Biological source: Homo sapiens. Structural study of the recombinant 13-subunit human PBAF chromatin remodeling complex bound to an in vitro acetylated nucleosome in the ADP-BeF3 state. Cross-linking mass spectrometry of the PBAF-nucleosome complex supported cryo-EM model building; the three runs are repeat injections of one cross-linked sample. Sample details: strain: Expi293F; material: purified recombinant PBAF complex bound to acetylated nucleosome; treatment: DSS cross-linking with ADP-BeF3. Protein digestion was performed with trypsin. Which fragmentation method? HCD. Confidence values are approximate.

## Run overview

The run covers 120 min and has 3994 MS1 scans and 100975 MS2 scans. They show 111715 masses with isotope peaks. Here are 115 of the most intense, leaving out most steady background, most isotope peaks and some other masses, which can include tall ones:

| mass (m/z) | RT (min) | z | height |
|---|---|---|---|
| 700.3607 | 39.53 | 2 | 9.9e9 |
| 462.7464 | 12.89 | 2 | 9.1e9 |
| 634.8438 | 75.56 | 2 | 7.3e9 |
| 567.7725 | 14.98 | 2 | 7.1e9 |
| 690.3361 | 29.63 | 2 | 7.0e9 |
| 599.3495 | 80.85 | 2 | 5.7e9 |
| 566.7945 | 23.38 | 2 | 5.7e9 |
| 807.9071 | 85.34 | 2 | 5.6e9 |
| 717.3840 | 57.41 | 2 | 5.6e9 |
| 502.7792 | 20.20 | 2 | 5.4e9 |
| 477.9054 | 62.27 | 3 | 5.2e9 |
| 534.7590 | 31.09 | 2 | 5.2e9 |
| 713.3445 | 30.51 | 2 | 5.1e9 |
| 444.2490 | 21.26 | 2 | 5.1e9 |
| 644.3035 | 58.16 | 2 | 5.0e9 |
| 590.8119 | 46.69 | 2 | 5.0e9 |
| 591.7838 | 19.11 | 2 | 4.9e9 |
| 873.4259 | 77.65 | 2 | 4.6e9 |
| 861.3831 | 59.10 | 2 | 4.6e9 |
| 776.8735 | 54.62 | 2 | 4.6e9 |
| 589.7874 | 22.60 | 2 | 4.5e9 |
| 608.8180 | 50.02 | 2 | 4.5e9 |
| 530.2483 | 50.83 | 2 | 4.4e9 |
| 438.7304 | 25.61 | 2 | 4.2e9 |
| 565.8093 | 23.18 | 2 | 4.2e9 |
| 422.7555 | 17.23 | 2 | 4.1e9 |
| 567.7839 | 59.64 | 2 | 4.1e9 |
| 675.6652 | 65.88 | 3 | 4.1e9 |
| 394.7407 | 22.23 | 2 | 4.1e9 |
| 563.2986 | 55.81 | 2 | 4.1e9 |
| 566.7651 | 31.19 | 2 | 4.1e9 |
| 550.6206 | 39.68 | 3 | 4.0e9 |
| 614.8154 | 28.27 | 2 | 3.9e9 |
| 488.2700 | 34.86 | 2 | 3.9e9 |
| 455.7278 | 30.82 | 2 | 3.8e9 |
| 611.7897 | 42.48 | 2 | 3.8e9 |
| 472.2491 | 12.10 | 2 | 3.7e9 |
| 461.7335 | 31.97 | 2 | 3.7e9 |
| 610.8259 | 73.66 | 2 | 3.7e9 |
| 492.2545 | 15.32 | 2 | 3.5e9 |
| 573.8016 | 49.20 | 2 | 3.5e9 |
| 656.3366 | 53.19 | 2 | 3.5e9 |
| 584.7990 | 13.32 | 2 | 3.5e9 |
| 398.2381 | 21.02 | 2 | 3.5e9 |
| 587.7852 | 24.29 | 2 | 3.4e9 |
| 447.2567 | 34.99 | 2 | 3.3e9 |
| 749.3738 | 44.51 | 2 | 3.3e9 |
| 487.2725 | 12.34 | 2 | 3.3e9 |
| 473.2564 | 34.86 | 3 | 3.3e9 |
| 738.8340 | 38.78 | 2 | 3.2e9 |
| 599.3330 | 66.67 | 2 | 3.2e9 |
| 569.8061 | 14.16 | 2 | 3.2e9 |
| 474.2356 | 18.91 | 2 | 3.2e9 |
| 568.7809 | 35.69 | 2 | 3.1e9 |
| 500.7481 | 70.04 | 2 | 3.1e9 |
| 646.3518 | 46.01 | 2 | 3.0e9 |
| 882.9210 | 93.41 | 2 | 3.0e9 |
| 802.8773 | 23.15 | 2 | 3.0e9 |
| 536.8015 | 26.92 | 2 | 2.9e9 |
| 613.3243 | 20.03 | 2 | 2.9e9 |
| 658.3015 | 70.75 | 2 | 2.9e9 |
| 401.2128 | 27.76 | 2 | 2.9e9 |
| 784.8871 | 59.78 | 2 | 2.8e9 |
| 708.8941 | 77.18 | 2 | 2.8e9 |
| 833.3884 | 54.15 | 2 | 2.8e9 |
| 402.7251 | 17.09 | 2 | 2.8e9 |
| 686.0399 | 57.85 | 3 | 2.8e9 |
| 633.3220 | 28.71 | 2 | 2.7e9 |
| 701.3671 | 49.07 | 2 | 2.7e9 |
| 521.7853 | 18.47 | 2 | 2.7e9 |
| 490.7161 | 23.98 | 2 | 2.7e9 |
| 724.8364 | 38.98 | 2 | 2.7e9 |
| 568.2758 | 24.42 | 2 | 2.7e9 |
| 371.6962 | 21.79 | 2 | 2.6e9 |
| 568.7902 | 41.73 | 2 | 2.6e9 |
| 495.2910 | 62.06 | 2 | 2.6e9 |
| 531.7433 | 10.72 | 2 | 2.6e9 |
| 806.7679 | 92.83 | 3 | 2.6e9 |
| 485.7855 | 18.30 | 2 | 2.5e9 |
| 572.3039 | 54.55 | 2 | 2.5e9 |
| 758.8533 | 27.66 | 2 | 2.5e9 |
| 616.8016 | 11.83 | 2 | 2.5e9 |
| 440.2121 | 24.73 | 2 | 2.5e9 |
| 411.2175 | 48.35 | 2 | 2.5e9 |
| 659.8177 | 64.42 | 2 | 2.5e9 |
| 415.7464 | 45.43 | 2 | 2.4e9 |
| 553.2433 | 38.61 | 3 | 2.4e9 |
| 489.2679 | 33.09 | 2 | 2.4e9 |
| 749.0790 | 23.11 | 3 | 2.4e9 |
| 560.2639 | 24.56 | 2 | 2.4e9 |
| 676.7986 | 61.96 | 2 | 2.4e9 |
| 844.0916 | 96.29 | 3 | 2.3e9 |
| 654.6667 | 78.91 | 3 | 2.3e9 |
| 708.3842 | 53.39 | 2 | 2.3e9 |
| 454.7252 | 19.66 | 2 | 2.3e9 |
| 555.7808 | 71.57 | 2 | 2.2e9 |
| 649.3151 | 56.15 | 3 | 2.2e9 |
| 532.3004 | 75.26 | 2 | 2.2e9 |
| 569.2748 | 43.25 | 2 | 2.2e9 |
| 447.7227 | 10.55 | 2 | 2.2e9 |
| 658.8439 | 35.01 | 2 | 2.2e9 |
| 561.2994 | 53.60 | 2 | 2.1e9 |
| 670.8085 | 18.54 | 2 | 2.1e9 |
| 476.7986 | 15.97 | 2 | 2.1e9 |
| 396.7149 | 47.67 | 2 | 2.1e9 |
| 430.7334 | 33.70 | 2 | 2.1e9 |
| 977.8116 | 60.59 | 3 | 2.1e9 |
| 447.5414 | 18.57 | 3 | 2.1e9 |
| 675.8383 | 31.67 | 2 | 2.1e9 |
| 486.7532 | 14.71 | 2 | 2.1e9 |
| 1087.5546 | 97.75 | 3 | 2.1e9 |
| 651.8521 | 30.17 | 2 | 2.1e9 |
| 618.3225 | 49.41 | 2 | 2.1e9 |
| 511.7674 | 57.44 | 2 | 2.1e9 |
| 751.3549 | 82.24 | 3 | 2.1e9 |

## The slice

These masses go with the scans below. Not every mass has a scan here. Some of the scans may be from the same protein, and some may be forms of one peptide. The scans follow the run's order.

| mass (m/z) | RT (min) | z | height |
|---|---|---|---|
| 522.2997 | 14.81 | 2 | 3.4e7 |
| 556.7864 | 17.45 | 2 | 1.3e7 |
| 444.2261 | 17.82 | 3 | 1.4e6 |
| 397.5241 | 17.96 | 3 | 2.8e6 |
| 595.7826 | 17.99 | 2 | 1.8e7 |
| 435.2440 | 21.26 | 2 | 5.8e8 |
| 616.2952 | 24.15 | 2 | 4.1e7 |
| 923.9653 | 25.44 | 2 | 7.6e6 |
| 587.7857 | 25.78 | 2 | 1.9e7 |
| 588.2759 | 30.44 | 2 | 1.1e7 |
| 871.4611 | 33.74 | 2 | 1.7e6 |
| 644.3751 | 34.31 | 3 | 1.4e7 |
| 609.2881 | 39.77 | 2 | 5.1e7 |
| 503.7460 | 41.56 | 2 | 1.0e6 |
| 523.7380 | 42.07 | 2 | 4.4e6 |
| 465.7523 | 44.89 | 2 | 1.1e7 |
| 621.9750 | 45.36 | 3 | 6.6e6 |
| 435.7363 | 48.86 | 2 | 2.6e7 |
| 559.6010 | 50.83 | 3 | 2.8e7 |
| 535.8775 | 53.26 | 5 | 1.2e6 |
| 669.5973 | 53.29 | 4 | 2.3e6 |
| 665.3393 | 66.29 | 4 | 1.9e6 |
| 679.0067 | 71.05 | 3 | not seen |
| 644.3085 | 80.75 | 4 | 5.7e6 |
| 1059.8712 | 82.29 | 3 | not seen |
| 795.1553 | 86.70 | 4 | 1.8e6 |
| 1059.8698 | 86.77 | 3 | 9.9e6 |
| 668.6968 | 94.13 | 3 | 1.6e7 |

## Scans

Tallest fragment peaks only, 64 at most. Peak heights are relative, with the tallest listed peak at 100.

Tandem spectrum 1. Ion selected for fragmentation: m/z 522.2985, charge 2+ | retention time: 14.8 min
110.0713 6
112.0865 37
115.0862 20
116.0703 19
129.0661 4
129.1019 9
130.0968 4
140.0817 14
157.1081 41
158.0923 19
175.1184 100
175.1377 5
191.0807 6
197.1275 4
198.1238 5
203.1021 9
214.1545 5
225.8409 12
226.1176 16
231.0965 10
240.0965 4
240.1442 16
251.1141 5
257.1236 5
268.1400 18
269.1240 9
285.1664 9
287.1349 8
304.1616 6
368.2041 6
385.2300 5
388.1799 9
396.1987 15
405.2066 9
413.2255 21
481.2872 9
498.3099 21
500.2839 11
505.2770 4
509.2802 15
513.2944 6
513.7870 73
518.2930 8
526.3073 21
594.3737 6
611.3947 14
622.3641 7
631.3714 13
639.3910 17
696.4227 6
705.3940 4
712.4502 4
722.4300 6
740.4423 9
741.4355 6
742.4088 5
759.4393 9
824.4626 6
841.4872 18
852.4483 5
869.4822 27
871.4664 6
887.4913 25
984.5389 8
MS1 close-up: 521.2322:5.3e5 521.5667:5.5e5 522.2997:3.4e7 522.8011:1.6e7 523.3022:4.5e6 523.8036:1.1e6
Proposed sequence: RQQLLTER
Assignment confidence: very high
Alternative assignments: none found
Protein: SWI/SNF complex subunit SMARCC1 (SMARCC1, Q92922)
Labelled peaks:
  112.0865 Imm-R-NH3
  157.1081 y1-H2O
  158.0923 y1-NH3
  175.1184 y1
  203.1021 internal-TE-CO
  231.0965 internal-TE
  257.1236 internal-QQ
  268.1400 b2-NH3
  285.1664 b2
  287.1349 y2-NH3
  304.1616 y2
  385.2300 a3
  388.1799 y3-NH3
  396.1987 b3-NH3
  405.2066 y3
  413.2255 b3
  498.3099 a4
  500.2839 y4-H2O
  509.2802 b4-NH3
  513.2944 p-H2O²⁺
  513.7870 p-NH3²⁺
  518.2930 y4
  526.3073 b4
  611.3947 a5
  622.3641 b5-NH3
  631.3714 y5
  639.3910 b5
  712.4502 a6
  722.4300 b6-H2O
  740.4423 b6
  742.4088 y6-NH3
  759.4393 y6
  841.4872 a7
  852.4483 b7-NH3
  869.4822 b7
  887.4913 y7

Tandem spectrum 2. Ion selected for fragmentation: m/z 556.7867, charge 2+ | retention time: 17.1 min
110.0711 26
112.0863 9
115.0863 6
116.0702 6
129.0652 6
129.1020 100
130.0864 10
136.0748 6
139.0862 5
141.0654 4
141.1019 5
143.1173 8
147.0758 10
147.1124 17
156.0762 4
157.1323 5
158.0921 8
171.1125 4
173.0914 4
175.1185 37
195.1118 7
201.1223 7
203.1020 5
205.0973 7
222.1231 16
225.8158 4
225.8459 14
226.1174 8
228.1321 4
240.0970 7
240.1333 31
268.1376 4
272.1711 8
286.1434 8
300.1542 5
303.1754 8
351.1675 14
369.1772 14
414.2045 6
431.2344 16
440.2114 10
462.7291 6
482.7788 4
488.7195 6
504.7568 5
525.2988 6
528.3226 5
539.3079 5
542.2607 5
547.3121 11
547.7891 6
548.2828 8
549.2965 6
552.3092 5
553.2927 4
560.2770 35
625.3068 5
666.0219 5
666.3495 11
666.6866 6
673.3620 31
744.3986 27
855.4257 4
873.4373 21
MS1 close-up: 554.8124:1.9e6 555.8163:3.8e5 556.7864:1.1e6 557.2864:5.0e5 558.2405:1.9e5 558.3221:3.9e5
Proposed sequence: E(-18.01)KEALEQQR
Assignment confidence: high
Alternative assignments: none found
Protein: SWI/SNF complex subunit SMARCC1 (SMARCC1, Q92922)
Labelled peaks:
  112.0863 Imm-R-NH3
  158.0921 y1-NH3
  175.1185 y1
  222.1231 b2-H2O
  240.1333 b2
  303.1754 y2
  351.1675 b3-H2O
  369.1772 b3
  414.2045 y3-NH3
  431.2344 y3
  440.2114 b4
  525.2988 a5
  542.2607 y4-H2O
  547.7891 p-H2O²⁺
  553.2927 b5
  560.2770 y4
  673.3620 y5
  744.3986 y6
  855.4257 y7-H2O
  873.4373 y7

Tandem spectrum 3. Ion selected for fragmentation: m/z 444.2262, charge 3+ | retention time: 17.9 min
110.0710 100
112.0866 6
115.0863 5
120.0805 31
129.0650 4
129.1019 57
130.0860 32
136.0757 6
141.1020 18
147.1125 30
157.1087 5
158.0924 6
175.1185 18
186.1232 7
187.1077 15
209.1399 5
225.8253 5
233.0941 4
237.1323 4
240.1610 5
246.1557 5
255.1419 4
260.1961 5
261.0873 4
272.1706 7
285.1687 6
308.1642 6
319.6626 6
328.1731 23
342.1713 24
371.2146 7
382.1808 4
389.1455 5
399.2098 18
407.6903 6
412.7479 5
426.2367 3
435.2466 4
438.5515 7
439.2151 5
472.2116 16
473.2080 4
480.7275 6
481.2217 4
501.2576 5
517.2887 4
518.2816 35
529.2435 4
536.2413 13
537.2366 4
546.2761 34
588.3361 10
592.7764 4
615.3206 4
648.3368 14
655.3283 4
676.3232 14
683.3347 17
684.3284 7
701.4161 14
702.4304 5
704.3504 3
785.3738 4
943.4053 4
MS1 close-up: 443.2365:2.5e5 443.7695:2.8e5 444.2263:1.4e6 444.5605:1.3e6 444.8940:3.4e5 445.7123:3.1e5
Proposed sequence: RQNFHMEQLK
Assignment confidence: very high
Alternative assignments: none found
Protein: SWI/SNF complex subunit SMARCC1 (SMARCC1, Q92922)
Labelled peaks:
  110.0710 Imm-H
  112.0866 Imm-R-NH3
  120.0805 Imm-F
  129.1019 y1-H2O
  130.0860 y1-NH3
  147.1125 y1
  233.0941 internal-ME-CO
  260.1961 y2
  261.0873 internal-ME
  285.1687 b2
  342.1713 b5²⁺
  371.2146 a3
  382.1808 b3-NH3
  389.1455 internal-MEQ
  399.2098 b3
  407.6903 b6²⁺
  438.5515 p-NH3³⁺
  472.2116 b7²⁺
  518.2816 a4
  536.2413 b8²⁺
  546.2761 b4
  648.3368 y5
  683.3347 b5

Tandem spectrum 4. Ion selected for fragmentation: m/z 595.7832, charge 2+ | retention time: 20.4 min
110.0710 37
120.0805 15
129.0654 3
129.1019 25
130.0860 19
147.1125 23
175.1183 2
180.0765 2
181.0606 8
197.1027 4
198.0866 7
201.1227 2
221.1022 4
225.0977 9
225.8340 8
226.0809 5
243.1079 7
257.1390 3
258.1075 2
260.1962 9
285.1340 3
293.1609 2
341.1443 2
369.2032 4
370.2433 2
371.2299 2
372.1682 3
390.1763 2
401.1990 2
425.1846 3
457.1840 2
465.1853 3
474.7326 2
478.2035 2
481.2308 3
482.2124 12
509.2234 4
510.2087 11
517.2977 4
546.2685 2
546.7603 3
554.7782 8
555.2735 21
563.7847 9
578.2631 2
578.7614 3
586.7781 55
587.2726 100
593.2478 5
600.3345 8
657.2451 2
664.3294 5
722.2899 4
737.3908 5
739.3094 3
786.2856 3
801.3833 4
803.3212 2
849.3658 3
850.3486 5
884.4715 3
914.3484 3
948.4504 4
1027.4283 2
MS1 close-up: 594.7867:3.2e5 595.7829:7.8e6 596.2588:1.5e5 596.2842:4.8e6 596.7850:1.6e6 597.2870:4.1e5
Proposed sequence: QNFHM(+15.99)EQLK
Assignment confidence: very high
Alternative assignments: none found
Protein: SWI/SNF complex subunit SMARCC1 (SMARCC1, Q92922)
Labelled peaks:
  110.0710 Imm-H
  120.0805 Imm-F
  129.1019 y1-H2O
  130.0860 y1-NH3
  147.1125 y1
  225.0977 b2-H2O
  226.0809 b2-NH3
  243.1079 b2
  257.1390 internal-FH-CO
  258.1075 internal-EQ
  260.1962 y2
  285.1340 internal-FH
  370.2433 y3-H2O
  371.2299 y3-NH3
  372.1682 b3-H2O
  390.1763 b3
  401.1990 y6²⁺
  457.1840 b7-H2O²⁺
  474.7326 y7²⁺
  509.2234 b4-H2O
  510.2087 b4-NH3
  517.2977 y4
  563.7847 p-CH4SO²⁺
  586.7781 p-H2O²⁺
  587.2726 p-NH3²⁺
  600.3345 y5-CH4SO
  657.2451 b5-NH3
  664.3294 y5
  737.3908 y6-CH4SO
  739.3094 b6-CH4SO
  786.2856 b6-NH3
  801.3833 y6
  914.3484 b7-NH3
  948.4504 y7
  1027.4283 b8-NH3

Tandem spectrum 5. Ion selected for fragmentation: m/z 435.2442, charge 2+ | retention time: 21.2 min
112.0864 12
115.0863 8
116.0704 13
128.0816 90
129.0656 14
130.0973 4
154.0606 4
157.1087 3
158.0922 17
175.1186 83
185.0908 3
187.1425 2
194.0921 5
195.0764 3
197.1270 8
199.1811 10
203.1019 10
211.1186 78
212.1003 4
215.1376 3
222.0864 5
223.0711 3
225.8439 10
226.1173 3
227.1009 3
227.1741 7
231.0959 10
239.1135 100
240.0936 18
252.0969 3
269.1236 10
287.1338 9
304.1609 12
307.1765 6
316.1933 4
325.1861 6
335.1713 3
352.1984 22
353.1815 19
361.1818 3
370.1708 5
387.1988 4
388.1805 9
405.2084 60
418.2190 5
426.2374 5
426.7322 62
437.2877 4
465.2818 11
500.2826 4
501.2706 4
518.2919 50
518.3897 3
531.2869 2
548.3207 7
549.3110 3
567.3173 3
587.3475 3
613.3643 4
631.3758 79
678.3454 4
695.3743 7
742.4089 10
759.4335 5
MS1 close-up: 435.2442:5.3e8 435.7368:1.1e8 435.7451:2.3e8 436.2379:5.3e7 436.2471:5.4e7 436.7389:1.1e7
Proposed sequence: unknown

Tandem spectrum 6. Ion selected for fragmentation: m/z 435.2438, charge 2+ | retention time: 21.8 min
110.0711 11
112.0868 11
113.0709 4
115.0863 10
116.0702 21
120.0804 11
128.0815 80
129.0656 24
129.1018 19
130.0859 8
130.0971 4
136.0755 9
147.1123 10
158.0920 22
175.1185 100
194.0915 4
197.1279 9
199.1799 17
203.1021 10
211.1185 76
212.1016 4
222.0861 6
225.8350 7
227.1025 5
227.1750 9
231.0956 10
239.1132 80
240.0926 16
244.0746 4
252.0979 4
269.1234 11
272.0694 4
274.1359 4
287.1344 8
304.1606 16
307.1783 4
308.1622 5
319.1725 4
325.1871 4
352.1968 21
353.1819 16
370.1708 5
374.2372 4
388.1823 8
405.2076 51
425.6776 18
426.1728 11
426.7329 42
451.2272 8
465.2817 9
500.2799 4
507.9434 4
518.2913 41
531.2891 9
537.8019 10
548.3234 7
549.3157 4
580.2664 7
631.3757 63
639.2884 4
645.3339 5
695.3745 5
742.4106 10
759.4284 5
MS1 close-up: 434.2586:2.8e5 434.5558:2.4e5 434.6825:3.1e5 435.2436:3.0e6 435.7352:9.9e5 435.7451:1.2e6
Proposed sequence: no peptide assigned

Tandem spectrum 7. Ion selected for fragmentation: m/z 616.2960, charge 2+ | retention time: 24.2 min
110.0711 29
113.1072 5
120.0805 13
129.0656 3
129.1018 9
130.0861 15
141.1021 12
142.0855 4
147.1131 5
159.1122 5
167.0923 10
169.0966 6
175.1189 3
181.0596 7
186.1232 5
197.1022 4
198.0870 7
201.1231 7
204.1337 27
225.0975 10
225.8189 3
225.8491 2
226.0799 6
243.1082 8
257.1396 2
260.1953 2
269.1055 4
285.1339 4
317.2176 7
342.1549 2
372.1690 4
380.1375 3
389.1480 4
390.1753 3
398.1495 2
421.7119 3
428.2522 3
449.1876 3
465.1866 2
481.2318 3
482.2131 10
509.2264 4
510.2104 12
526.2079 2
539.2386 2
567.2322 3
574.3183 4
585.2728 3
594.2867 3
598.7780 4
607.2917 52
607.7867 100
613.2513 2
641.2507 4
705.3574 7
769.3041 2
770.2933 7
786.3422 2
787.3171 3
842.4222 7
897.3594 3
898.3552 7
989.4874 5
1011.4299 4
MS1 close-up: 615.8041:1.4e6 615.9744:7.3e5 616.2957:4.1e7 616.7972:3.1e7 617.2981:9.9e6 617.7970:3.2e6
Against scan 4, the neutral mass is about 41.03 Da heavier. Shared peaks include scan 4's b2 and b3. Moved by the same mass, divided by the ion's charge: scan 4's y5 to 705.3574, y6 to 842.4222, y6²⁺ to 421.7119, y7 to 989.4874.
Proposed sequence: QNFHMEQLK(+57.02)
Assignment confidence: moderate
Alternative assignments: none found
Protein: SWI/SNF complex subunit SMARCC1 (SMARCC1, Q92922), if the peptide is right
Labelled peaks:
  110.0711 Imm-H
  120.0805 Imm-F
  186.1232 y1-H2O
  204.1337 y1
  225.0975 b2-H2O
  226.0799 b2-NH3
  243.1082 b2
  257.1396 internal-FH-CO
  269.1055 internal-HM
  285.1339 internal-FH
  317.2176 y2
  372.1690 b3-H2O
  380.1375 internal-HME-H2O
  389.1480 internal-MEQ
  390.1753 b3
  398.1495 internal-HME
  421.7119 y6²⁺
  428.2522 y3-NH3
  449.1876 b7-H2O²⁺
  509.2264 b4-H2O
  510.2104 b4-NH3
  526.2079 internal-HMEQ
  574.3183 y4
  607.2917 p-H2O²⁺
  607.7867 p-NH3²⁺
  641.2507 b5-NH3
  705.3574 y5
  769.3041 b6-H2O
  770.2933 b6-NH3
  787.3171 b6
  842.4222 y6
  897.3594 b7-H2O
  898.3552 b7-NH3
  989.4874 y7
  1011.4299 b8-NH3

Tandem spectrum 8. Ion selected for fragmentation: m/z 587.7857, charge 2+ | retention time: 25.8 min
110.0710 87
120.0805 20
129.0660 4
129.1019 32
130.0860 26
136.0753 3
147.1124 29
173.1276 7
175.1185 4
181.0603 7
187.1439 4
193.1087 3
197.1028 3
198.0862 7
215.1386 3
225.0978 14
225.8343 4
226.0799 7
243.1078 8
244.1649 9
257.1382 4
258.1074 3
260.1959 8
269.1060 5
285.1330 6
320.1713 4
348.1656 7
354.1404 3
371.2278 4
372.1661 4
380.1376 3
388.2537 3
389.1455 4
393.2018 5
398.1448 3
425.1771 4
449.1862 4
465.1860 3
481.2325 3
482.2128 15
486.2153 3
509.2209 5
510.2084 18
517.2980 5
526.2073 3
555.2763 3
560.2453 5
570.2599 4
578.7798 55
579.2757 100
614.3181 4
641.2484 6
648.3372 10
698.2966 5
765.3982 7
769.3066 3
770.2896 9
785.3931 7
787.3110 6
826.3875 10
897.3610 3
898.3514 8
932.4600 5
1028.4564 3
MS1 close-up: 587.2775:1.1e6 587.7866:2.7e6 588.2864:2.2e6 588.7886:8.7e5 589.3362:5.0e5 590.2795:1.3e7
Relative to scan 4, this peptide measures about 15.99 Da lighter. The peaks in common include scan 4's b2, y1, y2 and y4. Moved by the same mass, divided by the ion's charge: that scan's y5 to 648.3372, y6 to 785.3931, y6²⁺ to 393.2018, y7 to 932.4600.
Proposed sequence: QNFHMEQLK
Assignment confidence: very high
Alternative assignments: none found
Protein: SWI/SNF complex subunit SMARCC1 (SMARCC1, Q92922)
Labelled peaks:
  110.0710 Imm-H
  120.0805 Imm-F
  129.1019 y1-H2O
  130.0860 y1-NH3
  147.1124 y1
  225.0978 b2-H2O
  226.0799 b2-NH3
  243.1078 b2
  257.1382 internal-FH-CO
  258.1074 internal-EQ
  260.1959 y2
  269.1060 internal-HM
  285.1330 internal-FH
  371.2278 y3-NH3
  372.1661 b3-H2O
  380.1376 internal-HME-H2O
  388.2537 y3
  389.1455 internal-MEQ
  393.2018 y6²⁺
  398.1448 internal-HME
  449.1862 b7-H2O²⁺
  509.2209 b4-H2O
  510.2084 b4-NH3
  517.2980 y4
  526.2073 internal-HMEQ
  578.7798 p-H2O²⁺
  579.2757 p-NH3²⁺
  641.2484 b5-NH3
  648.3372 y5
  769.3066 b6-H2O
  770.2896 b6-NH3
  785.3931 y6
  787.3110 b6
  897.3610 b7-H2O
  898.3514 b7-NH3
  932.4600 y7
  1028.4564 b8

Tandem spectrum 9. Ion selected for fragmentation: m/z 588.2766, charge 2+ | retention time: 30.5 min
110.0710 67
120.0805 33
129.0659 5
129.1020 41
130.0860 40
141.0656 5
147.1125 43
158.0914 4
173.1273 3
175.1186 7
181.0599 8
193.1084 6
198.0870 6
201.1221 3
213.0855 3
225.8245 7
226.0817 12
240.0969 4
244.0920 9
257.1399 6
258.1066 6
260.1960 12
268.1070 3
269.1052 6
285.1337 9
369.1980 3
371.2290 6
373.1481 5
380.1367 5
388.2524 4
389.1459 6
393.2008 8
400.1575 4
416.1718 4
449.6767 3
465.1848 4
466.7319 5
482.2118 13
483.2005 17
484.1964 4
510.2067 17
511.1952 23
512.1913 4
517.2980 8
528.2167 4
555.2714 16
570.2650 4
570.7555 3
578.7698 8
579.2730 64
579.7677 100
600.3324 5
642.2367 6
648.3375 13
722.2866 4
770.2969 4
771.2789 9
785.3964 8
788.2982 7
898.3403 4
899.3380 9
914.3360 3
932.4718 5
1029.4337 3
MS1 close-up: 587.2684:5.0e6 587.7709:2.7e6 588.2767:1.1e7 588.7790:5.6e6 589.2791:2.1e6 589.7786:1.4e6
Compared with scan 8, this peptide measures about 0.98 Da heavier. Shared peaks include that scan's y1, y2, y3, y4, y5, y6, y6²⁺ and y7. Shifted by that mass: scan 8's b2 to 244.0920, b6 to 788.2982, b8 to 1029.4337.
Proposed sequence: QN(+0.98)FHMEQLK
Assignment confidence: very high
Alternative assignments: none found
Protein: SWI/SNF complex subunit SMARCC1 (SMARCC1, Q92922)
Labelled peaks:
  110.0710 Imm-H
  120.0805 Imm-F
  129.1020 y1-H2O
  130.0860 y1-NH3
  147.1125 y1
  226.0817 b2-H2O
  240.0969 internal-EQ-H2O
  244.0920 b2
  257.1399 internal-FH-CO
  258.1066 internal-EQ
  260.1960 y2
  269.1052 internal-HM
  285.1337 internal-FH
  371.2290 y3-NH3
  373.1481 b3-H2O
  388.2524 y3
  389.1459 internal-MEQ
  393.2008 y6²⁺
  400.1575 internal-N(+0.98)FH
  416.1718 internal-FHM
  449.6767 b7-H2O²⁺
  466.7319 y7²⁺
  510.2067 b4-H2O
  511.1952 b4-NH3
  517.2980 y4
  528.2167 b4
  579.2730 p-H2O²⁺
  579.7677 p-NH3²⁺
  642.2367 b5-NH3
  648.3375 y5
  770.2969 b6-H2O
  771.2789 b6-NH3
  785.3964 y6
  788.2982 b6
  898.3403 b7-H2O
  899.3380 b7-NH3
  932.4718 y7
  1029.4337 b8

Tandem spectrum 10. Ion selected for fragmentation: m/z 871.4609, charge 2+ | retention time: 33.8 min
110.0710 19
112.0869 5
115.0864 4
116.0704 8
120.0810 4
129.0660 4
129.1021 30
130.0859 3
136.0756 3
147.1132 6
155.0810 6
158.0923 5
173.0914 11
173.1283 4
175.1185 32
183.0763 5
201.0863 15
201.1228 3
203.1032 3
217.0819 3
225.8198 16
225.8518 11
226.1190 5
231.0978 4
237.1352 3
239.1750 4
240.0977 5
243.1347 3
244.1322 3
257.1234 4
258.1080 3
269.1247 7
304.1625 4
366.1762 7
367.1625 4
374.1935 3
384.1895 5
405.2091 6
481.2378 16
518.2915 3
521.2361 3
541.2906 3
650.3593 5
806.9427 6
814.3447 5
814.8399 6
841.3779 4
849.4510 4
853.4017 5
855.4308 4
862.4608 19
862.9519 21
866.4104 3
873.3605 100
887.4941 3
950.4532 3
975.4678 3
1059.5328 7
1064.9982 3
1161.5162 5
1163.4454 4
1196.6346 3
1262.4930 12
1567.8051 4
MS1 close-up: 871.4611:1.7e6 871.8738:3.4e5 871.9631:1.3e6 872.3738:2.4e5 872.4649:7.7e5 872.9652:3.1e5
Against scan 1, this peptide measures about 698.32 Da heavier. The peaks in common include scan 1's y1, y2, y3, y4 and y7. Moved by the same mass: that scan's b7 to 1567.8051 (b13 here).
Proposed sequence: EALEQQRQQLLTER
Assignment confidence: very high
Alternative assignments: none found
Protein: SWI/SNF complex subunit SMARCC1 (SMARCC1, Q92922)
Labelled peaks:
  112.0869 Imm-R-NH3
  158.0923 y1-NH3
  173.0914 a2
  175.1185 y1
  183.0763 b2-H2O
  201.0863 b2
  304.1625 y2
  405.2091 y3
  518.2915 y4
  650.3593 y10²⁺
  806.9427 y13²⁺
  855.4308 b7
  862.4608 p-H2O²⁺
  862.9519 p-NH3²⁺
  887.4941 y7
  1567.8051 b13

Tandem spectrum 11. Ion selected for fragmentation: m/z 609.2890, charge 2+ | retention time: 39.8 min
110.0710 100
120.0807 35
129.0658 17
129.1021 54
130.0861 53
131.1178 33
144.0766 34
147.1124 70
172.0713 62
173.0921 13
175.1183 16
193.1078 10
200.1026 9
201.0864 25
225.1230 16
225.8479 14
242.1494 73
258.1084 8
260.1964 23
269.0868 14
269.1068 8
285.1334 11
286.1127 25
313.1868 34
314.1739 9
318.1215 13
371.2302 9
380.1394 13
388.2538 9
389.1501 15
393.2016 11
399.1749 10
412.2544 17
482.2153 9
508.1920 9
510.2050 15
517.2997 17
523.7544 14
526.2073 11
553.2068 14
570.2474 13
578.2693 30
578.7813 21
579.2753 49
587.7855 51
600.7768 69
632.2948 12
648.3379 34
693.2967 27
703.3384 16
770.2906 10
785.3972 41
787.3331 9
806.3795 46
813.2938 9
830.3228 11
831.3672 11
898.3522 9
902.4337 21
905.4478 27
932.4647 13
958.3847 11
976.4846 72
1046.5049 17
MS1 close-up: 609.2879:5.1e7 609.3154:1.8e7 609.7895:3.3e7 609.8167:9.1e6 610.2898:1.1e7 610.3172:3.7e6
Compared with scan 8, this peptide measures about 43.01 Da heavier. Shared peaks include scan 8's y1, y2, y3, y4, y5, y6, y6²⁺ and y7. Shifted by that mass: scan 8's b2 to 286.1127, b6 to 830.3228.
Proposed sequence: (+43.01)-QNFHMEQLK
Assignment confidence: high
Alternative assignments: none found
Protein: SWI/SNF complex subunit SMARCC1 (SMARCC1, Q92922)
Labelled peaks:
  110.0710 Imm-H
  120.0807 Imm-F
  129.1021 y1-H2O
  130.0861 y1-NH3
  144.0766 a1
  147.1124 y1
  172.0713 b1
  242.1494 internal-QL
  258.1084 internal-EQ
  260.1964 y2
  269.0868 b2-NH3
  269.1068 internal-HM
  285.1334 internal-FH
  286.1127 b2
  371.2302 y3-NH3
  388.2538 y3
  389.1501 internal-MEQ
  393.2016 y6²⁺
  399.1749 internal-NFH
  517.2997 y4
  523.7544 y8²⁺
  526.2073 internal-HMEQ
  570.2474 b4
  600.7768 p-NH3²⁺
  648.3379 y5
  785.3972 y6
  813.2938 b6-NH3
  830.3228 b6
  932.4647 y7
  958.3847 b7
  1046.5049 y8

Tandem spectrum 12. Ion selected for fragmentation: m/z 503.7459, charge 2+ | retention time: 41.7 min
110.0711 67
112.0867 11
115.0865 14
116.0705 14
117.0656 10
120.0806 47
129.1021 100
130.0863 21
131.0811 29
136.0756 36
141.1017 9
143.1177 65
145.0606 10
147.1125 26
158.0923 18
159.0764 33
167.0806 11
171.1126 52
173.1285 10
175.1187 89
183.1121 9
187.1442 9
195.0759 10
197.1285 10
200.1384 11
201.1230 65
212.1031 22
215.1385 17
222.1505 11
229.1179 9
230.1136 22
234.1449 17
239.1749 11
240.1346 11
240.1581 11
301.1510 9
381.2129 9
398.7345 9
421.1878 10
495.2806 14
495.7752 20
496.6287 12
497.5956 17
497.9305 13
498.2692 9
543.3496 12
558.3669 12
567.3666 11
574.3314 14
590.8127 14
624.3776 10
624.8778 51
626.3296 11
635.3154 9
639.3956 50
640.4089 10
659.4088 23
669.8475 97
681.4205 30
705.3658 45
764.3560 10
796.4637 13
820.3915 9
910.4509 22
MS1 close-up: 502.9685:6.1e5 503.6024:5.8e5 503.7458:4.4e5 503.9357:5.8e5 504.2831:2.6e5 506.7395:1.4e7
Proposed sequence: ELETIMDR
Assignment confidence: low
Alternative assignments: none found
Protein: SWI/SNF complex subunit SMARCC1 (SMARCC1, Q92922) (or a close relative), if the peptide is right
Labelled peaks:
  112.0867 Imm-R-NH3
  158.0923 y1-NH3
  175.1187 y1
  215.1385 a2
  421.1878 y3
  635.3154 y5
  764.3560 y6

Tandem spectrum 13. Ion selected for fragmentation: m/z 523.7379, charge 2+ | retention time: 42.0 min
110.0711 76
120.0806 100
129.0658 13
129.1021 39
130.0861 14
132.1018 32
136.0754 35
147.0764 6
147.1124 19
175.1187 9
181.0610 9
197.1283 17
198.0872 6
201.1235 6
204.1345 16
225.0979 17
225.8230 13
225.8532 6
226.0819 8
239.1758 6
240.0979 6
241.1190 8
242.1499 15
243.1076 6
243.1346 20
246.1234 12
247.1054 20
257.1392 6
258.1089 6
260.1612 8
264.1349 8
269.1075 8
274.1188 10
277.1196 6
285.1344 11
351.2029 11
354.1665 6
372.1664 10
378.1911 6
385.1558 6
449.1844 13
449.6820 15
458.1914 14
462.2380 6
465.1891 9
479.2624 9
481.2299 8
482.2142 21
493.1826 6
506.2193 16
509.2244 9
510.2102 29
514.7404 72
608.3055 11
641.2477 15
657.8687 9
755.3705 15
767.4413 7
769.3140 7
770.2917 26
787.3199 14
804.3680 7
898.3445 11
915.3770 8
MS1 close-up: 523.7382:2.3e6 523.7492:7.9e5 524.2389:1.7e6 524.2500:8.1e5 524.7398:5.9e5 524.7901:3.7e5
Proposed sequence: QNFHMEQL
Assignment confidence: very low
Alternative assignments: none found
Protein: SWI/SNF complex subunit SMARCC1 (SMARCC1, Q92922), if the peptide is right
Labelled peaks:
  110.0711 Imm-H
  120.0806 Imm-F
  132.1018 y1
  225.0979 b2-H2O
  226.0819 b2-NH3
  240.0979 internal-EQ-H2O
  242.1499 y2-H2O
  243.1076 b2
  243.1346 y2-NH3
  257.1392 internal-FH-CO
  258.1089 internal-EQ
  260.1612 y2
  269.1075 internal-HM
  285.1344 internal-FH
  372.1664 b3-H2O
  385.1558 b6-H2O²⁺
  449.1844 b7-H2O²⁺
  449.6820 b7-NH3²⁺
  458.1914 b7²⁺
  509.2244 b4-H2O
  510.2102 b4-NH3
  514.7404 p-H2O²⁺
  641.2477 b5-NH3
  769.3140 b6-H2O
  770.2917 b6-NH3
  787.3199 b6
  804.3680 y6
  898.3445 b7-NH3
  915.3770 b7

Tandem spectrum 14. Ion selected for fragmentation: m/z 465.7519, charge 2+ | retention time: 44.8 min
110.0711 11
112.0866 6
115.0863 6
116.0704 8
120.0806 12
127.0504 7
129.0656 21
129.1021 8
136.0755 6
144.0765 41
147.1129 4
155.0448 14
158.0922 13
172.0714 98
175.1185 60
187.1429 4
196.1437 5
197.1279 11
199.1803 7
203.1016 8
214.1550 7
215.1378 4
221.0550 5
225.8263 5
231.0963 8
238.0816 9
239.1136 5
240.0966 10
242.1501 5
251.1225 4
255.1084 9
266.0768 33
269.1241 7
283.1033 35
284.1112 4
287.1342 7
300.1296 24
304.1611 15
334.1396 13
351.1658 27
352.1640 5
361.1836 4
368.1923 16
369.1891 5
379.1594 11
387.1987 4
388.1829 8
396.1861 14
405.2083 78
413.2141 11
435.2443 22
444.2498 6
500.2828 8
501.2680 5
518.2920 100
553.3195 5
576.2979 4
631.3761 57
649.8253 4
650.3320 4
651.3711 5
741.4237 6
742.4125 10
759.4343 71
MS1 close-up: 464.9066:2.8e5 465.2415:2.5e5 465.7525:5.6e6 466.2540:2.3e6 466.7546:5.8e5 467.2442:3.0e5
Against scan 1, this peptide measures about 113.09 Da lighter. Recurring here: that scan's y1, y2, y3, y4, y5 and y6. Shifted by that mass: that scan's b2 to 172.0714 (b1 here), b3 to 300.1296 (b2 here), b4 to 413.2141 (b3 here).
Proposed sequence: (+43.01)-QQLLTER
Assignment confidence: high
Alternative assignments: none found
Protein: SWI/SNF complex subunit SMARCC1 (SMARCC1, Q92922)
Labelled peaks:
  112.0866 Imm-R-NH3
  144.0765 a1
  158.0922 y1-NH3
  172.0714 b1
  175.1185 y1
  187.1429 internal-LT-CO
  197.1279 internal-LT-H2O
  203.1016 internal-TE-CO
  214.1550 internal-QL-CO
  215.1378 internal-LT
  231.0963 internal-TE
  242.1501 internal-QL
  283.1033 b2-NH3
  287.1342 y2-NH3
  300.1296 b2
  304.1611 y2
  387.1987 y3-H2O
  388.1829 y3-NH3
  396.1861 b3-NH3
  405.2083 y3
  413.2141 b3
  500.2828 y4-H2O
  501.2680 y4-NH3
  518.2920 y4
  631.3761 y5
  741.4237 y6-H2O
  742.4125 y6-NH3
  759.4343 y6

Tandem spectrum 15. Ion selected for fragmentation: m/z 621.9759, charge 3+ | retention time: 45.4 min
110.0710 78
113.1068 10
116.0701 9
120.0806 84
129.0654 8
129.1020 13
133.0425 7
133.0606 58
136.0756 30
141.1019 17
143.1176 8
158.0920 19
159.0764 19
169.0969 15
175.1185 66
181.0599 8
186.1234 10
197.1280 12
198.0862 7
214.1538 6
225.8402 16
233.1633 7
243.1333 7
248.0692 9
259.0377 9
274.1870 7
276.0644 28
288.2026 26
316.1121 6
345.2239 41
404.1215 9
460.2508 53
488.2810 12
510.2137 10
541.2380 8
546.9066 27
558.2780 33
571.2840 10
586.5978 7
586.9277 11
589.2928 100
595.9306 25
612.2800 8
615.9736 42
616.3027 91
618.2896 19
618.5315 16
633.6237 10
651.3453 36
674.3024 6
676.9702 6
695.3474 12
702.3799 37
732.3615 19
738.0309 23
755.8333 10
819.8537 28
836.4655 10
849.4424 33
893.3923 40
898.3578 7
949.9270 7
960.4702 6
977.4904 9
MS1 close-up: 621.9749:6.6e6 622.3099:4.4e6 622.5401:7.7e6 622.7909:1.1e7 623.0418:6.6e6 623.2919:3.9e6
Proposed sequence: QNFHMEQLK(+57.02)YAELR
Assignment confidence: low
Alternative assignments: none found
Protein: SWI/SNF complex subunit SMARCC1 (SMARCC1, Q92922), if the peptide is right
Labelled peaks:
  110.0710 Imm-H
  120.0806 Imm-F
  136.0756 Imm-Y
  158.0920 y1-NH3
  175.1185 y1
  288.2026 y2
  488.2810 y4
  510.2137 b4-NH3
  615.9736 p-H2O³⁺
  616.3027 p-NH3³⁺
  651.3453 y5
  836.4655 y6
  898.3578 b7-NH3

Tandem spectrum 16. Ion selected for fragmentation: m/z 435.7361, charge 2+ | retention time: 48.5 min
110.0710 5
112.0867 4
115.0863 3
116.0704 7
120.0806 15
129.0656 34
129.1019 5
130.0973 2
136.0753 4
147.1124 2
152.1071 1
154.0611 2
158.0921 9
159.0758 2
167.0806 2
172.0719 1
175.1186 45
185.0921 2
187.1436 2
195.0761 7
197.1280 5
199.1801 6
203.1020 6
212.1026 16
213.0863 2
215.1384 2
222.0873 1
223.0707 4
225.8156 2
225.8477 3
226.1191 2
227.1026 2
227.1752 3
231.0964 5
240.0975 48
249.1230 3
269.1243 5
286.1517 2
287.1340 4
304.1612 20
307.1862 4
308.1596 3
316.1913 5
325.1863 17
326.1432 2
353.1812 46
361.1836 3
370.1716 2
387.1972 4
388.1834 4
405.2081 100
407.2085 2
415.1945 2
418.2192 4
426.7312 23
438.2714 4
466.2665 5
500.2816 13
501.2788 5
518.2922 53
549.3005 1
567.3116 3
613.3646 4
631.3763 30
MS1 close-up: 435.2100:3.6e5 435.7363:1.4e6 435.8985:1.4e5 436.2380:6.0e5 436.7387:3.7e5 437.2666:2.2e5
Relative to scan 14, this peptide measures about 60.03 Da lighter. Recurring here: that scan's y1, y2, y3, y4 and y5. Moved by the same mass: scan 14's b2 to 240.0975, b3 to 353.1812.
Proposed sequence: QQ(-17.03)LLTER
Assignment confidence: moderate
Alternative assignments: Q(-17.03)QLLTER (very low)
Localization is not certain.
Protein: SWI/SNF complex subunit SMARCC1 (SMARCC1, Q92922), if the peptide is right
Labelled peaks, assuming the first:
  112.0867 Imm-R-NH3
  158.0921 y1-NH3
  175.1186 y1
  187.1436 internal-LT-CO
  197.1280 internal-LT-H2O
  199.1801 internal-LL-CO
  203.1020 internal-TE-CO
  212.1026 a2
  213.0863 internal-TE-H2O
  215.1384 internal-LT
  222.0873 b2-H2O
  223.0707 b2-NH3
  227.1752 internal-LL
  231.0964 internal-TE
  240.0975 b2
  286.1517 y2-H2O
  287.1340 y2-NH3
  304.1612 y2
  307.1862 y5-H2O²⁺
  316.1913 y5²⁺
  325.1863 a3
  353.1812 b3
  387.1972 y3-H2O
  388.1834 y3-NH3
  405.2081 y3
  426.7312 p-H2O²⁺
  438.2714 a4
  466.2665 b4
  500.2816 y4-H2O
  518.2922 y4
  549.3005 b5-H2O
  567.3116 b5
  613.3646 y5-H2O
  631.3763 y5

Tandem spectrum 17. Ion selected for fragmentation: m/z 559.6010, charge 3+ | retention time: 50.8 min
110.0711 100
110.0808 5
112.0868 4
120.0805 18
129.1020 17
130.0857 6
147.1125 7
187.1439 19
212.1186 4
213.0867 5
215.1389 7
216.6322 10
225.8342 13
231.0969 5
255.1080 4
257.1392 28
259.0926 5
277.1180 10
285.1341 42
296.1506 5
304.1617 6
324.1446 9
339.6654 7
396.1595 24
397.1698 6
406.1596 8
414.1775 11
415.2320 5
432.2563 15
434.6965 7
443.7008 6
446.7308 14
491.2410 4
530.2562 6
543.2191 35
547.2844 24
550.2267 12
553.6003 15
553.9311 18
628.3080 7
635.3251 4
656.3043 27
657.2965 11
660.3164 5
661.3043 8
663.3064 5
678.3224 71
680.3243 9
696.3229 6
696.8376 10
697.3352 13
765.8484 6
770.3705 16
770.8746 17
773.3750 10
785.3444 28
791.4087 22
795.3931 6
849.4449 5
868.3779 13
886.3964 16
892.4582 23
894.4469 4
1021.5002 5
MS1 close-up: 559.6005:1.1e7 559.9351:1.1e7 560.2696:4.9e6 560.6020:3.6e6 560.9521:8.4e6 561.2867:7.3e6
Proposed sequence: HFEELETIMDREK
Assignment confidence: very high
Alternative assignments: none found
Protein: SWI/SNF complex subunit SMARCC1 (SMARCC1, Q92922)
Labelled peaks:
  110.0711 Imm-H
  112.0868 Imm-R-NH3
  120.0805 Imm-F
  129.1020 y1-H2O
  130.0857 y1-NH3
  147.1125 y1
  187.1439 internal-TI-CO
  213.0867 internal-ET-H2O
  215.1389 internal-TI
  216.6322 y3²⁺
  231.0969 internal-ET
  257.1392 a2
  259.0926 internal-EE
  277.1180 internal-FE
  285.1341 b2
  339.6654 y5²⁺
  406.1596 internal-FEE
  414.1775 b3
  415.2320 y3-NH3
  432.2563 y3
  434.6965 b7-H2O²⁺
  443.7008 b7²⁺
  446.7308 y7²⁺
  491.2410 b8-H2O²⁺
  530.2562 y4-NH3
  543.2191 b4
  547.2844 y4
  553.6003 p-H2O³⁺
  553.9311 p-NH3³⁺
  628.3080 a5
  656.3043 b5
  660.3164 y5-H2O
  661.3043 y5-NH3
  678.3224 y5
  696.8376 y11²⁺
  697.3352 y11²⁺ 13C
  765.8484 b12²⁺
  770.3705 y12²⁺
  770.8746 y12²⁺ 13C
  785.3444 b6
  791.4087 y6
  868.3779 b7-H2O
  886.3964 b7
  892.4582 y7
  1021.5002 y8

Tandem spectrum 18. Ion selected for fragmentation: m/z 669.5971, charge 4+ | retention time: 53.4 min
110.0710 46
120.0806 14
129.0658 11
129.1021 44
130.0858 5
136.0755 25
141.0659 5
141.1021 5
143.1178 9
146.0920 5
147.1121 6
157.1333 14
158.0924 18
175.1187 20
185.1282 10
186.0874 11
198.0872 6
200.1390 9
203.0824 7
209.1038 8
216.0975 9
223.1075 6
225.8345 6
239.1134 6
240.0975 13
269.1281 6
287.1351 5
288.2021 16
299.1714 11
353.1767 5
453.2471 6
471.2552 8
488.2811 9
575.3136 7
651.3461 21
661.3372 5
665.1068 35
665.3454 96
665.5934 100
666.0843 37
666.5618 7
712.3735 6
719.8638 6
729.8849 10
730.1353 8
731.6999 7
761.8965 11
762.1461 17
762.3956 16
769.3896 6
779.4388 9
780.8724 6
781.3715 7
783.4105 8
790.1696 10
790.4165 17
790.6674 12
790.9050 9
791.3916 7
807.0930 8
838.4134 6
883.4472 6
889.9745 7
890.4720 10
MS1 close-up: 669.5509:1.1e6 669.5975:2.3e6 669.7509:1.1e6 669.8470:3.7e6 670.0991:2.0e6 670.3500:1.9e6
Proposed sequence: QQLLTERQNFHMEQLKYAELR
Assignment confidence: high
Alternative assignments: none found
Protein: SWI/SNF complex subunit SMARCC1 (SMARCC1, Q92922)
Labelled peaks:
  110.0710 Imm-H
  120.0806 Imm-F
  136.0755 Imm-Y
  158.0924 y1-NH3
  175.1187 y1
  239.1134 b2-H2O
  240.0975 b2-NH3
  288.2021 y2
  353.1767 b3-NH3
  471.2552 y4-NH3
  488.2811 y4
  575.3136 y9²⁺
  651.3461 y5
  665.3454 p-NH3⁴⁺
  665.5934 p-NH3⁴⁺ 13C
  731.6999 y17³⁺
  769.3896 y18³⁺
  779.4388 y6
  807.0930 y19³⁺

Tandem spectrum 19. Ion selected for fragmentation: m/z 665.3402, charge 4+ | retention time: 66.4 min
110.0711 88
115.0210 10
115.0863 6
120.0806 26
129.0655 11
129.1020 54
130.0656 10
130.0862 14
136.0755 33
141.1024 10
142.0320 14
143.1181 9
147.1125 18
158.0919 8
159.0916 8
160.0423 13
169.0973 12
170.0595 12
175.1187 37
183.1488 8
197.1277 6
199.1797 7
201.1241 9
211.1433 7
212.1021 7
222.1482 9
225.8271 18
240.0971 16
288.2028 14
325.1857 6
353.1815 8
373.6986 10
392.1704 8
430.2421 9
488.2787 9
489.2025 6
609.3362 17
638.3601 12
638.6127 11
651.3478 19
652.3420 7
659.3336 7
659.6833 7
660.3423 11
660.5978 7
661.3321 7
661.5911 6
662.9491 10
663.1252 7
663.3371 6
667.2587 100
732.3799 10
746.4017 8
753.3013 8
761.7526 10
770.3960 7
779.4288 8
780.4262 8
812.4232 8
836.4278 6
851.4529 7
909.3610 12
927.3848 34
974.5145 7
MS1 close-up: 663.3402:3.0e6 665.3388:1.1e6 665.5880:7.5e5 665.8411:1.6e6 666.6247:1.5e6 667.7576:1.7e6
Compared with scan 18, this peptide measures about 17.03 Da lighter. The peaks in common include scan 18's y1, y2, y4 and y5.
Proposed sequence: (-17.03)-QQLLTERQNFHMEQLKYAELR
Assignment confidence: high
Alternative assignments: none found
Protein: SWI/SNF complex subunit SMARCC1 (SMARCC1, Q92922)
Labelled peaks:
  110.0711 Imm-H
  120.0806 Imm-F
  136.0755 Imm-Y
  158.0919 y1-NH3
  175.1187 y1
  212.1021 a2
  240.0971 b2
  288.2028 y2
  325.1857 a3
  353.1815 b3
  488.2787 y4
  651.3478 y5

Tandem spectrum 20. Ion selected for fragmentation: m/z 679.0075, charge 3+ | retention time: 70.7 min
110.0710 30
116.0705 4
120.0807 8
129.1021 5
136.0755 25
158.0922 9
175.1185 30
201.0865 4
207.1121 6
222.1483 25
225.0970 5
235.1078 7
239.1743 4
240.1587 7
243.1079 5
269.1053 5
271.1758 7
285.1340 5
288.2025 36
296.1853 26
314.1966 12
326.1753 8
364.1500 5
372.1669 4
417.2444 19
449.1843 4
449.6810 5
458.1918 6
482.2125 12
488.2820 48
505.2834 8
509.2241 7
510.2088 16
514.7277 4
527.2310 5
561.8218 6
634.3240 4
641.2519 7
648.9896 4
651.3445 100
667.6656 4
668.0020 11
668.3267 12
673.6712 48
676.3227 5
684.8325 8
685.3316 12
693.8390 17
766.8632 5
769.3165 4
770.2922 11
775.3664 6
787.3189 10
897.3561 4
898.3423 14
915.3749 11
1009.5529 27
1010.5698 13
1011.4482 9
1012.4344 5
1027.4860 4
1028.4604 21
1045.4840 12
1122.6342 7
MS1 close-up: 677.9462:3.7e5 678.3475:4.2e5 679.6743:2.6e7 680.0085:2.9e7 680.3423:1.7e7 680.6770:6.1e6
Proposed sequence: QNFHMEQLKYAELRAR with an M+1 precursor
Assignment confidence: moderate
Alternative assignments: none found
Protein: SWI/SNF complex subunit SMARCC1 (SMARCC1, Q92922), if the peptide is right
Labelled peaks:
  110.0710 Imm-H
  120.0807 Imm-F
  136.0755 Imm-Y
  158.0922 y1-NH3
  175.1185 y1
  225.0970 b2-H2O
  243.1079 b2
  364.1500 internal-YAE
  372.1669 b3-H2O
  449.1843 b7-H2O²⁺
  449.6810 b7-NH3²⁺
  458.1918 b7²⁺
  509.2241 b4-H2O
  510.2088 b4-NH3
  514.7277 b8²⁺
  527.2310 b4
  641.2519 b5-NH3
  770.2922 b6-NH3
  787.3189 b6
  897.3561 b7-H2O
  898.3423 b7-NH3
  915.3749 b7
  1028.4604 b8

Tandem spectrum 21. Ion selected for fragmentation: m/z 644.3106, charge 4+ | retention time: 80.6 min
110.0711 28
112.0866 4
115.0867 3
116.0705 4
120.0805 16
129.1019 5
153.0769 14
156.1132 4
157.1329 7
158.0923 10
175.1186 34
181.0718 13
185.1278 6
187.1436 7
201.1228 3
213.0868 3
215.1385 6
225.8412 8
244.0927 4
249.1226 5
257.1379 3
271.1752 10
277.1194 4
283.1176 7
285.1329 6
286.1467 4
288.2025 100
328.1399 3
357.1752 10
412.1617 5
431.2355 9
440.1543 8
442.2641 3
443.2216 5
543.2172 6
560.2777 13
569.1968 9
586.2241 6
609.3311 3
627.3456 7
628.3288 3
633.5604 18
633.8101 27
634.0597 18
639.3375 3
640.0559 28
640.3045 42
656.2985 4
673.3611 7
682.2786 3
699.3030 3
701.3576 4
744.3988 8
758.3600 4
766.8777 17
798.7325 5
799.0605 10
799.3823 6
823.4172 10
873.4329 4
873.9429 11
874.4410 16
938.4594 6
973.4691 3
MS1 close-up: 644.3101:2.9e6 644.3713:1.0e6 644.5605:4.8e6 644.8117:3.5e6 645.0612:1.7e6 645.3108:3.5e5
Compared with scan 2, the neutral mass is about 1461.65 Da heavier. Shared peaks include scan 2's y1, y3, y4, y5, y6 and y7.
Proposed sequence: (+43.01)-HFEELETIMDREKEALEQQR
Assignment confidence: high
Alternative assignments: none found
Protein: SWI/SNF complex subunit SMARCC1 (SMARCC1, Q92922)
Labelled peaks:
  110.0711 Imm-H
  112.0866 Imm-R-NH3
  120.0805 Imm-F
  153.0769 a1
  158.0923 y1-NH3
  175.1186 y1
  181.0718 b1
  286.1467 y2-NH3
  328.1399 b2
  431.2355 y3
  442.2641 internal-KEAL
  560.2777 y4
  586.2241 b4
  640.0559 p-NH3⁴⁺
  640.3045 p-NH3⁴⁺ 13C
  673.3611 y5
  699.3030 b5
  701.3576 y11²⁺
  744.3988 y6
  758.3600 y12-NH3²⁺
  766.8777 y12²⁺
  823.4172 y13²⁺
  873.4329 y7
  873.9429 y14²⁺
  874.4410 y14²⁺ 13C
  938.4594 y15²⁺

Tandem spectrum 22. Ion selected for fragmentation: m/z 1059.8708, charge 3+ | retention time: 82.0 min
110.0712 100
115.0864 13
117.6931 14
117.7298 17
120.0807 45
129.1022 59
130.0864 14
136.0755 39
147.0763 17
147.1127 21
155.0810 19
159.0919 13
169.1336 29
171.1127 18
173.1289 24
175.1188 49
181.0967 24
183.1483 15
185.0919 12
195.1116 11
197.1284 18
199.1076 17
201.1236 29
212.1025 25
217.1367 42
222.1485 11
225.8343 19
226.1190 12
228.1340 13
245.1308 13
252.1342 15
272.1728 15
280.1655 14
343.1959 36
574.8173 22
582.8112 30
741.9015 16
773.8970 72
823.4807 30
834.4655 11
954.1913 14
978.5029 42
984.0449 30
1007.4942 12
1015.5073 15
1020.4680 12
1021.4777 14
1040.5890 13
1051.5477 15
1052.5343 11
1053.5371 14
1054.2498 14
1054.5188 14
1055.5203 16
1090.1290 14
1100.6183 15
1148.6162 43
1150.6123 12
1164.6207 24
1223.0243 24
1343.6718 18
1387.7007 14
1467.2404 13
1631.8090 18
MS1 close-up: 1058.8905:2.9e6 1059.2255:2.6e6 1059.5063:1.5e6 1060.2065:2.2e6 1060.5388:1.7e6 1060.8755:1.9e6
Proposed sequence: MIPTVAANIHPSGSGPTPPGM(+15.99)PPMPGNILGPR
Assignment confidence: very low
Alternative assignments: MIPTVAANIHPSGSGPTPPGMPPM(+15.99)PGNILGPR (very low)
Localization is not certain.
Protein: SWI/SNF complex subunit SMARCC1 (SMARCC1, Q92922), if the peptide is right
Labelled peaks, assuming the first:
  110.0712 Imm-H
  175.1188 y1
  217.1367 a2
  245.1308 b2
  252.1342 internal-PPG
  272.1728 y2
  343.1959 internal-TVAA
  574.8173 y11²⁺
  741.9015 y15-CH4SO²⁺
  773.8970 y15²⁺
  823.4807 y8
  978.5029 y30³⁺
  1015.5073 b21²⁺
  1055.5203 b22-NH3²⁺
  1148.6162 y11
  1467.2404 y30²⁺
  1631.8090 b17

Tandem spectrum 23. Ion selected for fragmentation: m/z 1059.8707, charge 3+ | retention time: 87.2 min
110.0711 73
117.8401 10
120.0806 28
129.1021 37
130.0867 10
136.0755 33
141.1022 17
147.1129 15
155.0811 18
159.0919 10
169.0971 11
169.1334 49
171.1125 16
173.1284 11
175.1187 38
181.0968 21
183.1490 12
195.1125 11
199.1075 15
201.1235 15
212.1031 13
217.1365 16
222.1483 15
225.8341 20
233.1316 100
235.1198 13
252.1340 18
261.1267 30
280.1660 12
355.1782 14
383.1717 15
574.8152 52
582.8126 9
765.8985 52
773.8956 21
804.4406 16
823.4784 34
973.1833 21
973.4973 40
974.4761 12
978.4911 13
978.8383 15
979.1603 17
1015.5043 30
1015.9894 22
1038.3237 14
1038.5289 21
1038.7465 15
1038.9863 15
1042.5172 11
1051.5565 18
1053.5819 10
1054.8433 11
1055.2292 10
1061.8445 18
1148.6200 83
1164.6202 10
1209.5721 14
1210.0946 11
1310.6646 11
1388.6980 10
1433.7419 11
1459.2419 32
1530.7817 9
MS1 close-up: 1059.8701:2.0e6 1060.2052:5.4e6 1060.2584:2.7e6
Proposed sequence: M(+15.99)IPTVAANIHPSGSGPTPPGMPPMPGNILGPR
Assignment confidence: high
Alternative assignments: none found
Protein: SWI/SNF complex subunit SMARCC1 (SMARCC1, Q92922)
Labelled peaks:
  110.0711 Imm-H
  155.0811 internal-GP
  171.1125 internal-VA
  173.1284 internal-TV-CO
  175.1187 y1
  181.0968 internal-PT-H2O
  195.1125 internal-PP
  199.1075 internal-PT
  201.1235 internal-TV
  233.1316 a2
  235.1198 internal-HP
  252.1340 internal-PPG
  261.1267 b2
  383.1717 internal-PPGM
  574.8152 y11²⁺
  765.8985 y15²⁺
  773.8956 b16²⁺
  823.4784 y8
  1015.5043 b21²⁺
  1051.5565 y10
  1148.6200 y11
  1310.6646 y27²⁺
  1433.7419 y14
  1459.2419 y30²⁺
  1530.7817 y15

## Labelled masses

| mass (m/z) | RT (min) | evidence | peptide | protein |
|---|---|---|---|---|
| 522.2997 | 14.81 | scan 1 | RQQLLTER | SMARCC1 |
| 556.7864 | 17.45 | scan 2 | E(-18.01)KEALEQQR | SMARCC1 |
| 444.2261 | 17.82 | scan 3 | RQNFHMEQLK | SMARCC1 |
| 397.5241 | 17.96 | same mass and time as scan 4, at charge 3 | QNFHM(+15.99)EQLK | SMARCC1 |
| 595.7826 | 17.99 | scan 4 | QNFHM(+15.99)EQLK | SMARCC1 |
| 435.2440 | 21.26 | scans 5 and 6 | unknown | - |
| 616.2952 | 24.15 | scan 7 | QNFHMEQLK(+57.02) (uncertain) | SMARCC1, if the peptide is right |
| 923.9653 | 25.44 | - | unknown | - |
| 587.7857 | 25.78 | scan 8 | QNFHMEQLK | SMARCC1 |
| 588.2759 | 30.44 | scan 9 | QN(+0.98)FHMEQLK | SMARCC1 |
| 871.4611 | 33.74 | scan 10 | EALEQQRQQLLTER | SMARCC1 |
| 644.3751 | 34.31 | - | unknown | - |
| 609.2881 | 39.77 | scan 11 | (+43.01)-QNFHMEQLK | SMARCC1 |
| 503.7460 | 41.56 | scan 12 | ELETIMDR (uncertain) | SMARCC1 (or a close relative), if the peptide is right |
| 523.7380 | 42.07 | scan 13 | QNFHMEQL (only a guess) | SMARCC1, if the peptide is right |
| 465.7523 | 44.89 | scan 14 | (+43.01)-QQLLTER | SMARCC1 |
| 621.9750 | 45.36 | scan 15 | QNFHMEQLK(+57.02)YAELR (only a guess) | SMARCC1, if the peptide is right |
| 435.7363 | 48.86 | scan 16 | QQ(-17.03)LLTER (uncertain) | SMARCC1, if the peptide is right |
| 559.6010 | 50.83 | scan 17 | HFEELETIMDREK | SMARCC1 |
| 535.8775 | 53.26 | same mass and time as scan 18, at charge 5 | QQLLTERQNFHMEQLKYAELR | SMARCC1 |
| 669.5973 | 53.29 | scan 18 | QQLLTERQNFHMEQLKYAELR | SMARCC1 |
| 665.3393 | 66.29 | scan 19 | (-17.03)-QQLLTERQNFHMEQLKYAELR | SMARCC1 |
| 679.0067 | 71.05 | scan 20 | QNFHMEQLKYAELRAR with an M+1 precursor (uncertain) | SMARCC1, if the peptide is right |
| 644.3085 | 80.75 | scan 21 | (+43.01)-HFEELETIMDREKEALEQQR | SMARCC1 |
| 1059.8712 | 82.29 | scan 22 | MIPTVAANIHPSGSGPTPPGM(+15.99)PPMPGNILGPR (only a guess) | SMARCC1, if the peptide is right |
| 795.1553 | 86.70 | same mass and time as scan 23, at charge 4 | M(+15.99)IPTVAANIHPSGSGPTPPGMPPMPGNILGPR | SMARCC1 |
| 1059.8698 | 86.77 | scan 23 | M(+15.99)IPTVAANIHPSGSGPTPPGMPPMPGNILGPR | SMARCC1 |
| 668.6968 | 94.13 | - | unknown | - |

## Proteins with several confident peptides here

- Scans 1, 2, 3, 4, 8, 9, 10, 11, 14, 17, 18, 19, 21 and 23: 10 peptides of SWI/SNF complex subunit SMARCC1 (SMARCC1, Q92922). These scans cover residues 913-953 and 1033-1064 of its 1105 residues. Scans 7, 12, 13, 15, 16, 20 and 22 may belong here too.